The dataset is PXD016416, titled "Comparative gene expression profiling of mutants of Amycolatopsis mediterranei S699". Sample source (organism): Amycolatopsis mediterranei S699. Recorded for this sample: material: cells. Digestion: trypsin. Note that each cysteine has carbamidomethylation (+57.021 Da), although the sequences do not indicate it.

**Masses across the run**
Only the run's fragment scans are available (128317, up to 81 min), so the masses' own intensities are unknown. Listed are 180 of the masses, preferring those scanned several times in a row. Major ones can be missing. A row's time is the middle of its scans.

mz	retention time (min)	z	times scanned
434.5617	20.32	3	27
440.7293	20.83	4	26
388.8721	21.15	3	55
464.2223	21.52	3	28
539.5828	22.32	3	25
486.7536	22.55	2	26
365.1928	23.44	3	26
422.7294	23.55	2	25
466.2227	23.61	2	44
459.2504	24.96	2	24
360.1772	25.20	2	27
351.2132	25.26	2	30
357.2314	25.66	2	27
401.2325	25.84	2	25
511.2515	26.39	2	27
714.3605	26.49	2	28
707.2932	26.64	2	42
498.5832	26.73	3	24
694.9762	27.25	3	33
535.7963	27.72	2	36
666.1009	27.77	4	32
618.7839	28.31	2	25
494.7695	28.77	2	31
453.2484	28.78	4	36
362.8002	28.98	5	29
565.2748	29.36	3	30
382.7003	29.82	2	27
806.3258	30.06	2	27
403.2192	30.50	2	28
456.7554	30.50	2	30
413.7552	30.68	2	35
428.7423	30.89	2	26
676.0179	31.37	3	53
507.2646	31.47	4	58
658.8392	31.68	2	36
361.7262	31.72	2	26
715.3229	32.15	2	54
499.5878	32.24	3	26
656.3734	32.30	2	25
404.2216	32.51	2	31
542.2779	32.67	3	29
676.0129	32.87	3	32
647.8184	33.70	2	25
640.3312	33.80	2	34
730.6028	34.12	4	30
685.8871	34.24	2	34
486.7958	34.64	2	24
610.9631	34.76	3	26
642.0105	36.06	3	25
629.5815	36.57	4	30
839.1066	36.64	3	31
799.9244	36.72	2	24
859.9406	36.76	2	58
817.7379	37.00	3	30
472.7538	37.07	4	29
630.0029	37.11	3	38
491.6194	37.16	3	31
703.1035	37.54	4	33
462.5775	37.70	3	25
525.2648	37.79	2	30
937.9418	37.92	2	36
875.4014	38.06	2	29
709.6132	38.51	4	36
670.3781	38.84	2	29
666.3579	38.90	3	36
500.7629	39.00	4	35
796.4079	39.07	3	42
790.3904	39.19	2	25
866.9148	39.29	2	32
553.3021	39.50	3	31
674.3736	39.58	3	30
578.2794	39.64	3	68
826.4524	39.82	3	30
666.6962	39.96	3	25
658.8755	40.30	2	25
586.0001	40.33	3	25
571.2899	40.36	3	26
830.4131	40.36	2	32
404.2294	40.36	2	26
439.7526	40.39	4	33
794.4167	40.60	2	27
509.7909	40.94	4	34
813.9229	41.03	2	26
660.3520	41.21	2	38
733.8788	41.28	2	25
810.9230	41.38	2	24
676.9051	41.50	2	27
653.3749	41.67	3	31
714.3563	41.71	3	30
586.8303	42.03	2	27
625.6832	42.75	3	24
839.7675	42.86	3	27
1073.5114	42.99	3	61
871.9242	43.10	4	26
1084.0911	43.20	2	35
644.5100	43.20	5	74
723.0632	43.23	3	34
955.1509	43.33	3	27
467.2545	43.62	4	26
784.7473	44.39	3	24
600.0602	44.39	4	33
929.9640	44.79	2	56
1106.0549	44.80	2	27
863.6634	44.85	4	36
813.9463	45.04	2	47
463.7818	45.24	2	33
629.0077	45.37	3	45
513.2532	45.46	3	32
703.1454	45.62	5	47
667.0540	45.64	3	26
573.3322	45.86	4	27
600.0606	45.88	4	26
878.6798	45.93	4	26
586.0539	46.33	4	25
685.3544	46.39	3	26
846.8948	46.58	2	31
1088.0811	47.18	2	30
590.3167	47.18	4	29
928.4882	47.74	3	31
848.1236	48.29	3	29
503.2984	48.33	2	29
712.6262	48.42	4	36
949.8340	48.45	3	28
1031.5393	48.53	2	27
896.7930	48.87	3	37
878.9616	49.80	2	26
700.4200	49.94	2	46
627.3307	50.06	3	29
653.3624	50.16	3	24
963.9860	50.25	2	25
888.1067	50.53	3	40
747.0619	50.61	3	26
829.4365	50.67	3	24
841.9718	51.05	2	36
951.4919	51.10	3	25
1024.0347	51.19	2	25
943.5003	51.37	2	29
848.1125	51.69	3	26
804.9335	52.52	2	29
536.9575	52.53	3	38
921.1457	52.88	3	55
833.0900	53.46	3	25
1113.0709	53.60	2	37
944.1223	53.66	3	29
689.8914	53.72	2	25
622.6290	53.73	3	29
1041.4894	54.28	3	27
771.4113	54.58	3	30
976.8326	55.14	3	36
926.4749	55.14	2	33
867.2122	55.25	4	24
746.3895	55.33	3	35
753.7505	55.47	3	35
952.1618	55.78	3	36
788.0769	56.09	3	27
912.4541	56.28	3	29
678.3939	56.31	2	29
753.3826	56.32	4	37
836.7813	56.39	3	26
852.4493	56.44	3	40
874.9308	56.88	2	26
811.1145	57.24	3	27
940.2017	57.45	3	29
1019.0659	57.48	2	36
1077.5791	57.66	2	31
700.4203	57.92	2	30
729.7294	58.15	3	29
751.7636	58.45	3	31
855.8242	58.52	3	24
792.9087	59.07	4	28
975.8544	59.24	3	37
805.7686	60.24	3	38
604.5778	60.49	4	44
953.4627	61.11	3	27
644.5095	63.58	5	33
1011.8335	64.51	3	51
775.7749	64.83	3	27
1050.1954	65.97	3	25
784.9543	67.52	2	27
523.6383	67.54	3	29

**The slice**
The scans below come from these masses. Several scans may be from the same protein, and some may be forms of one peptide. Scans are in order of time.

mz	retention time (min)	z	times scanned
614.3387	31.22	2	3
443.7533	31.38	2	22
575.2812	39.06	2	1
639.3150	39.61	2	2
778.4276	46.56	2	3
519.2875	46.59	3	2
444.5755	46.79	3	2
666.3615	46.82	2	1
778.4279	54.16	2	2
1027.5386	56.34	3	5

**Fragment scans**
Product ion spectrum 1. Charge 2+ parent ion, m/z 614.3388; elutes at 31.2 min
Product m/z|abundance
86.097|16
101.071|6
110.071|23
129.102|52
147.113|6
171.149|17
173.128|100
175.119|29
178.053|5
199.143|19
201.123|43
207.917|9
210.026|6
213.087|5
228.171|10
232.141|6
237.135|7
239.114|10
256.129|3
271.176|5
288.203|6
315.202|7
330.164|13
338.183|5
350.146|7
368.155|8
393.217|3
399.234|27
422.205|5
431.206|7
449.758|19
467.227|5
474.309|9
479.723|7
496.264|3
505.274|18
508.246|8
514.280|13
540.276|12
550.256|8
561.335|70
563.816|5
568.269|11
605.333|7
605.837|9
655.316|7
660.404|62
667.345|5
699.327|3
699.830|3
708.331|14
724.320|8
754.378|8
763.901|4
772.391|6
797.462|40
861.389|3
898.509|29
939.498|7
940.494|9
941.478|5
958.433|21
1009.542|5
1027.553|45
Annotated peaks: 175.12 y1; 288.20 y2; 474.31 y4; 561.34 y5; 660.40 y6; 797.46 y7; 399.23 y7²⁺; 898.51 y8; 449.76 y8²⁺; 1027.55 y9; 514.28 y9²⁺; 563.82 y10²⁺; 201.12 b2; 330.16 b3; 568.27 b5; 667.35 b6; 754.38 b7; 271.18 y2-NH3; 1009.54 y9-H2O; 505.27 y9-H2O²⁺; 550.26 b5-H2O; 173.13 a2; 540.28 a5; 605.33 p-H2O²⁺; 237.14 int HV; 239.11 int TH; 338.18 int THV; 350.15 int ETH-H2O; 368.16 int ETH; 467.23 int VETH; 86.10 Imm-L/I; 110.07 Imm-H; 605.84 p-H2O²⁺ 13C
Rank 1: TVETHVSSVLR (0.99)

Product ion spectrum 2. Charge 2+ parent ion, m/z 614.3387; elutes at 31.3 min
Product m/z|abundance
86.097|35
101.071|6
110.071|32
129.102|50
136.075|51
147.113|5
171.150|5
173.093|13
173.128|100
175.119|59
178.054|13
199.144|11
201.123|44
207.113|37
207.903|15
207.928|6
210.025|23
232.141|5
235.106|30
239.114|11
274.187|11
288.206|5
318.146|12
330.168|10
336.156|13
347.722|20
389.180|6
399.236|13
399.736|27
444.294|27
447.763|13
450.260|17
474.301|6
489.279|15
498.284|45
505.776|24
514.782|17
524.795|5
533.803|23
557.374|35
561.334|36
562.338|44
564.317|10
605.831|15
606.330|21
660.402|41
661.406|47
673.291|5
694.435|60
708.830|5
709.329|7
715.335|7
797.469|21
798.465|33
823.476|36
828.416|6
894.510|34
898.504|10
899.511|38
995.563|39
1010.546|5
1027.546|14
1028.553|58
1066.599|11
The same precursor as scan 1 and at about the same time. Recurring here: scan 1's y2, y4, y5, y6, y7, y7²⁺, y8 and y9.
Annotated peaks: 175.12 y1; 288.21 y2; 474.30 y4; 561.33 y5; 660.40 y6; 797.47 y7; 399.24 y7²⁺; 898.50 y8; 1027.55 y9; 201.12 b2; 330.17 b3; 1010.55 y9-NH3; 505.78 y9-NH3²⁺; 173.13 a2; 605.83 p-NH3²⁺; 86.10 Imm-L/I; 110.07 Imm-H; 606.33 p-NH3²⁺ 13C
Rank 1: TVETHVSSVLR (0.99)
Another precursor seems to contribute: YATAEHLAVVR, 2+, precursor 615.34. Ions: 235.11 b2; 274.19 y2; 336.16 b3; 444.29 y4; 557.37 y5; 673.29 b6; 694.44 y6; 823.48 y7; 894.51 y8; 995.56 y9; 1066.60 y10

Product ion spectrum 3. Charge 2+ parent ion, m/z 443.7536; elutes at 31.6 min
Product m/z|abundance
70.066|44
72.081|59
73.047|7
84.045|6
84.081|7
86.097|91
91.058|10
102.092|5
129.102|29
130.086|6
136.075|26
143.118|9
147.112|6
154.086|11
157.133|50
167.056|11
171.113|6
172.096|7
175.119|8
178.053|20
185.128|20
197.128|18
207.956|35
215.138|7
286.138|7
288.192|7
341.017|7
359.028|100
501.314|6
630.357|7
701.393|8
Annotated peaks: none
Rank 1: no confident match

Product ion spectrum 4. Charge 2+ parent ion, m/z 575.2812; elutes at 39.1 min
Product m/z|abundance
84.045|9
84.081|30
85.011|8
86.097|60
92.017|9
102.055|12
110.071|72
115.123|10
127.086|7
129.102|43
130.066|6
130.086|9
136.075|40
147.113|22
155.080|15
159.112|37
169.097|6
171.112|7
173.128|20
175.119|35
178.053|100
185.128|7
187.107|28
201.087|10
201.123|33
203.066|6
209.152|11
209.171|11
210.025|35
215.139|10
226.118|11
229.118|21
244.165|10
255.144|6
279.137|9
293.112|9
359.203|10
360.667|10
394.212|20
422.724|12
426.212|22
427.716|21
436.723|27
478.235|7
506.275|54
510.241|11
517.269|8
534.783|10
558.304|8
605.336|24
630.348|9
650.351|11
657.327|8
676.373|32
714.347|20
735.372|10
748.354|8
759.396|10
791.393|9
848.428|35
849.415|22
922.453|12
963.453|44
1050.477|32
Annotated peaks: 175.12 y1; 359.20 y3; 506.28 y4; 605.34 y5; 676.37 y6; 791.39 y7; 848.43 y8; 963.45 y9; 1050.48 y10; 187.11 b2; 255.14 y2-NH3; 169.10 b2-H2O; 159.11 a2
Rank 1: VSDGDAVFSPR (0.99)

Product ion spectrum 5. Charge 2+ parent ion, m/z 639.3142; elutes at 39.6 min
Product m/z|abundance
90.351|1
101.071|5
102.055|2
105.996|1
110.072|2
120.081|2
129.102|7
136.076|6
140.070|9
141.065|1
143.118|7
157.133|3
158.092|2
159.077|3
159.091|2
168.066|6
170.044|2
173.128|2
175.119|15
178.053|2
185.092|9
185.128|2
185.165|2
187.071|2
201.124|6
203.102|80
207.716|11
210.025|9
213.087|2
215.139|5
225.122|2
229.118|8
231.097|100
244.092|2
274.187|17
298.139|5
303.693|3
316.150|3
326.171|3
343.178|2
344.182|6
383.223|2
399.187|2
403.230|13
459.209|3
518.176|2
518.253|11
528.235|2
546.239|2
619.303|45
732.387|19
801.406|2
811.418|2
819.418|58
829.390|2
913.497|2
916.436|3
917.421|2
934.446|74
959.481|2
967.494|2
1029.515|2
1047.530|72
Annotated peaks: 175.12 y1; 274.19 y2; 403.23 y3; 518.25 y4; 619.30 y5; 732.39 y6; 819.42 y7; 934.45 y8; 1047.53 y9; 231.10 b2; 344.18 b3; 459.21 b4; 546.24 b5; 158.09 y1-NH3; 801.41 y7-H2O; 916.44 y8-H2O; 917.42 y8-NH3; 1029.52 y9-H2O; 213.09 b2-H2O; 326.17 b3-H2O; 203.10 a2; 173.13 int SI-CO; 201.12 int SI; 215.14 int IT; 229.12 int LD; 298.14 int LDS-H2O; 316.15 int LDS; 102.06 Imm-E
Rank 1: TELDSITDEVR (0.99)

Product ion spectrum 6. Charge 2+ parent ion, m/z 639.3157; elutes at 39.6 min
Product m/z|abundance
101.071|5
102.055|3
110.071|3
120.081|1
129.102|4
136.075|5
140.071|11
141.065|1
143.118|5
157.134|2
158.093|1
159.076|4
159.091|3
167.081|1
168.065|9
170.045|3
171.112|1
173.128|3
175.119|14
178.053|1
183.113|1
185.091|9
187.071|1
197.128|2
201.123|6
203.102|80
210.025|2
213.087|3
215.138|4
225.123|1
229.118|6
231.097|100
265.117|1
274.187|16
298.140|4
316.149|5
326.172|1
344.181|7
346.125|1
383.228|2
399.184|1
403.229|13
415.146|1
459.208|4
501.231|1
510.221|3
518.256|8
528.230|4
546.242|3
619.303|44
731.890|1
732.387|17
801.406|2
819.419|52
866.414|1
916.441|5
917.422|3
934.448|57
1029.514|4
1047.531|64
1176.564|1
Same precursor as scan 5 and at about the same time. Recurring here: scan 5's y2, y3, y4, y5, y6, y7, y8 and y9.
Annotated peaks: 175.12 y1; 274.19 y2; 403.23 y3; 518.26 y4; 619.30 y5; 732.39 y6; 819.42 y7; 934.45 y8; 1047.53 y9; 1176.56 y10; 231.10 b2; 344.18 b3; 459.21 b4; 546.24 b5; 158.09 y1-NH3; 501.23 y4-NH3; 801.41 y7-H2O; 916.44 y8-H2O; 917.42 y8-NH3; 1029.51 y9-H2O; 213.09 b2-H2O; 326.17 b3-H2O; 528.23 b5-H2O; 203.10 a2; 173.13 int SI-CO; 183.11 int SI-H2O; 197.13 int IT-H2O; 201.12 int SI; 215.14 int IT; 229.12 int LD; 298.14 int LDS-H2O; 316.15 int LDS; 346.13 int TDE; 102.06 Imm-E
Rank 1: TELDSITDEVR (0.99)

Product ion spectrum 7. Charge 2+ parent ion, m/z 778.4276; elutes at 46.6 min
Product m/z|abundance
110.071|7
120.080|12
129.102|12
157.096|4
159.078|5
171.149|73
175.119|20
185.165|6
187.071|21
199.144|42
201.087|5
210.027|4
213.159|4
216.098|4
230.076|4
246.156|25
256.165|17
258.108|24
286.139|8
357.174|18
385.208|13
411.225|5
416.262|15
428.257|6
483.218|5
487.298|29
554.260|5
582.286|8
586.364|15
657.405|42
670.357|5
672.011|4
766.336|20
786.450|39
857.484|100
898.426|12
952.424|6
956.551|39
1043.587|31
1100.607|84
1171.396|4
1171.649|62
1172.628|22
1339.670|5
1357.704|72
Annotated peaks: 175.12 y1; 246.16 y2; 416.26 y4; 487.30 y5; 586.36 y6; 657.41 y7; 786.45 y8; 857.48 y9; 956.55 y10; 1043.59 y11; 1100.61 y12; 1171.65 y13; 1357.70 y15; 199.14 b2; 256.17 b3; 385.21 b4; 670.36 y15-H2O²⁺; 582.29 b7-H2O; 171.15 a2; 129.10 int VG-CO; 157.10 int VG; 159.08 int GE-CO; 187.07 int GE; 201.09 int EA; 216.10 int AGS; 258.11 int GEA; 286.14 int VGE; 357.17 int VGEA
Rank 1: VVGEAGSVAEAVAGIAR (0.99)

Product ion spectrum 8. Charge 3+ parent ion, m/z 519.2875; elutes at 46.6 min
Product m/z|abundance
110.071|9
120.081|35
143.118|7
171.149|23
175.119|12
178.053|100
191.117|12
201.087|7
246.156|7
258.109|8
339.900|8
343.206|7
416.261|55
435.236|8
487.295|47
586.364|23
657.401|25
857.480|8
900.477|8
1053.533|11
Same neutral mass as scan 7, in a different charge state and at about the same time. Recurring here: scan 7's y1, y2, y4, y5, y6, y7 and y9.
Annotated peaks: 175.12 y1; 246.16 y2; 416.26 y4; 487.30 y5; 586.36 y6; 657.40 y7; 857.48 y9; 171.15 a2; 201.09 int EA; 258.11 int GEA
Rank 1: VVGEAGSVAEAVAGIAR (0.90)

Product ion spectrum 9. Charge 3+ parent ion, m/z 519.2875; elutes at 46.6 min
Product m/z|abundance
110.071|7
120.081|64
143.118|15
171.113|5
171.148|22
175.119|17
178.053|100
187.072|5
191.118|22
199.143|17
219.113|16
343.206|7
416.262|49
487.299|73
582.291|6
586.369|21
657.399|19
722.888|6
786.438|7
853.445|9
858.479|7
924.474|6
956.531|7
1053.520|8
The same precursor as scan 8 and at about the same time. The peaks in common include scan 8's y1, y4, y5, y6 and y7.
Annotated peaks: 175.12 y1; 416.26 y4; 487.30 y5; 586.37 y6; 657.40 y7; 786.44 y8; 199.14 b2; 582.29 b7-H2O; 171.15 a2; 143.12 int VA-CO; 171.11 int VA; 187.07 int GE
Rank 1: VVGEAGSVAEAVAGIAR (0.90)

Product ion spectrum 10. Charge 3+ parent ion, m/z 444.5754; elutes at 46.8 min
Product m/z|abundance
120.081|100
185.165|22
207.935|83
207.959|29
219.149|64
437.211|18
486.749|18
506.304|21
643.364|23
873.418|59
Annotated peaks: 506.30 y4; 643.36 y5; 873.42 y7; 437.21 y7²⁺; 486.75 y8²⁺; 219.15 a2; 120.08 Imm-F
Rank 1: VFLVDDHALFR (0.90)

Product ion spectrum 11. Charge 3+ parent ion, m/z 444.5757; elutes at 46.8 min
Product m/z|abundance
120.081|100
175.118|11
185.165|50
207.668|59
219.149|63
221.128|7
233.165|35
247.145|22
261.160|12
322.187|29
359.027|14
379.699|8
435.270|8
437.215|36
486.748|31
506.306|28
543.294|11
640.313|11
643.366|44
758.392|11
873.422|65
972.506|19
The same precursor as scan 10 and at about the same time. The peaks in common include that scan's y4, y5, y7, y7²⁺ and y8²⁺.
Annotated peaks: 175.12 y1; 322.19 y2; 435.27 y3; 506.31 y4; 643.37 y5; 758.39 y6; 379.70 y6²⁺; 873.42 y7; 437.22 y7²⁺; 972.51 y8; 486.75 y8²⁺; 543.29 y9²⁺; 247.15 b2; 219.15 a2; 233.17 int FL-CO; 261.16 int FL; 120.08 Imm-F
Rank 1: VFLVDDHALFR (0.99)

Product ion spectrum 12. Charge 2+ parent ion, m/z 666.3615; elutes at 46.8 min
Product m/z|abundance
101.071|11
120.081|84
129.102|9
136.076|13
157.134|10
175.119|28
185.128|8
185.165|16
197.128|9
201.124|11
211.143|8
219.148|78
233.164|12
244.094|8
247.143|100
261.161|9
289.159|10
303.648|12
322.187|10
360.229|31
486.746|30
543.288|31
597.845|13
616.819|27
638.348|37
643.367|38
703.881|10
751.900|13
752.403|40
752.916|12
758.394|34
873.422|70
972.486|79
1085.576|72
Same neutral mass as scan 11, at another charge and at about the same time. Recurring here: scan 11's y1, y2, y5, y6, y7, y8, y8²⁺ and y9²⁺.
Annotated peaks: 175.12 y1; 322.19 y2; 643.37 y5; 758.39 y6; 873.42 y7; 972.49 y8; 486.75 y8²⁺; 1085.58 y9; 543.29 y9²⁺; 616.82 y10²⁺; 247.14 b2; 360.23 b3; 219.15 a2; 157.13 int AL-CO; 185.13 int AL; 233.16 int FL-CO; 261.16 int FL; 120.08 Imm-F
Rank 1: VFLVDDHALFR (0.99)

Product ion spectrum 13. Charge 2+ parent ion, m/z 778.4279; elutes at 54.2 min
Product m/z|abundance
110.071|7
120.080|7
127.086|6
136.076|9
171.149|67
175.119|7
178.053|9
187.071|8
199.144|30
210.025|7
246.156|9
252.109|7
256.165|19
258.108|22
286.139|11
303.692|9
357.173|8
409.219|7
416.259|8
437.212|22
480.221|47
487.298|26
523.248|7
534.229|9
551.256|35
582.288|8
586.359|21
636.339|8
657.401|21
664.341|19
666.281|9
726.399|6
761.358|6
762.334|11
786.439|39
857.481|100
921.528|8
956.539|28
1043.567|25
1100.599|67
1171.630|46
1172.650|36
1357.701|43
The same neutral mass as scan 8, in a different charge state, but 8 min later. Recurring here: scan 8's y1, y2, y4, y5, y6, y7 and y9.
Annotated peaks: 175.12 y1; 246.16 y2; 416.26 y4; 487.30 y5; 586.36 y6; 657.40 y7; 786.44 y8; 857.48 y9; 956.54 y10; 1043.57 y11; 1100.60 y12; 1171.63 y13; 1357.70 y15; 199.14 b2; 256.17 b3; 582.29 b7-H2O; 171.15 a2; 187.07 int GE; 258.11 int GEA; 286.14 int VGE; 357.17 int VGEA
Rank 1: VVGEAGSVAEAVAGIAR (0.99)

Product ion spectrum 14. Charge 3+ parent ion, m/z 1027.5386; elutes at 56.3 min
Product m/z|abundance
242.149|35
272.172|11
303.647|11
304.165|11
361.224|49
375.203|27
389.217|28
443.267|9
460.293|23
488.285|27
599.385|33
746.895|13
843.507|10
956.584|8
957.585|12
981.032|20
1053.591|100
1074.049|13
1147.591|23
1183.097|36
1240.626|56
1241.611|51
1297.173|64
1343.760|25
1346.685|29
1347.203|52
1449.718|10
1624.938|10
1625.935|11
Annotated peaks: 272.17 y2; 599.39 y5; 1053.59 y9; 746.90 y13²⁺; 981.03 y18²⁺; 1074.05 y20²⁺; 1147.59 y21²⁺; 1183.10 y22²⁺; 1240.63 y23²⁺; 1297.17 y24²⁺; 1346.69 y25²⁺; 242.15 b3; 389.22 b4; 488.29 b5; 1241.61 b24²⁺; 361.22 a4; 460.29 a5; 304.17 int GFV; 375.20 int AGFV
Rank 1: LAGFVLDAFADRPGSAPINDPELDLLTPR (0.90)

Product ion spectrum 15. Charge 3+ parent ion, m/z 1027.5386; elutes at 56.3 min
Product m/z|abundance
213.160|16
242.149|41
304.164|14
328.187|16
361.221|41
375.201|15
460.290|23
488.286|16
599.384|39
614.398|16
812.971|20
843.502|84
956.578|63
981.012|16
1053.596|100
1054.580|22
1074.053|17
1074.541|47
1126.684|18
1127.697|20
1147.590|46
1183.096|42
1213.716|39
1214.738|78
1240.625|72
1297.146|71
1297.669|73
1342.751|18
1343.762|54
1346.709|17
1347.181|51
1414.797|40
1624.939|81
The same precursor as scan 14 and at about the same time. The peaks in common include scan 14's y9, y18²⁺, y20²⁺, y21²⁺, y22²⁺, y23²⁺, y24²⁺ and y25²⁺.
Annotated peaks: 599.38 y5; 1053.60 y9; 981.01 y18²⁺; 1074.05 y20²⁺; 1147.59 y21²⁺; 1183.10 y22²⁺; 1240.63 y23²⁺; 1297.15 y24²⁺; 1346.71 y25²⁺; 242.15 b3; 488.29 b5; 460.29 a5; 304.16 int GFV; 375.20 int AGFV
Rank 1: LAGFVLDAFADRPGSAPINDPELDLLTPR (0.90)
Another precursor seems to contribute: VLDTPLAESGIIGTAVGLAVR, 2+, precursor 1026.59. Ions: 213.16 b2; 328.19 b3; 614.40 y6; 843.50 y9; 1126.68 y12; 1213.72 y13

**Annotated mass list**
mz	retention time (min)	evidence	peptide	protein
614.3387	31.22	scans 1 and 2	TVETHVSSVLR	Two-component system response regulator (A0A9R0NRG2)
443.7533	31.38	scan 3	no label	-
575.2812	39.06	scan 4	VSDGDAVFSPR	Two-component system response regulator (A0A9R0NRG2)
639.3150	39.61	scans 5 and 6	TELDSITDEVR	Two-component system response regulator (A0A9R0NRG2)
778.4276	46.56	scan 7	VVGEAGSVAEAVAGIAR	Two-component system response regulator (A0A9R0NRG2)
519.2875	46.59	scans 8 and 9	VVGEAGSVAEAVAGIAR	Two-component system response regulator (A0A9R0NRG2)
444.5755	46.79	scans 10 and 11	VFLVDDHALFR	Two-component system response regulator (A0A9R0NRG2)
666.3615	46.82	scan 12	VFLVDDHALFR	Two-component system response regulator (A0A9R0NRG2)
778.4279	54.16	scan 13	VVGEAGSVAEAVAGIAR	Two-component system response regulator (A0A9R0NRG2)
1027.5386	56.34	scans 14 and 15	LAGFVLDAFADRPGSAPINDPELDLLTPR	Two-component system response regulator (A0A9R0NRG2)

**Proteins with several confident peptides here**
- Scans 1, 2, 4, 5, 6, 7, 8, 9, 10, 11, 12, 13, 14 and 15: 6 peptides of Two-component system response regulator (RAM_04025, A0A9R0NRG2). These scans cover residues 15-25, 30-57, 130-169 and 196-206 of its 226 residues.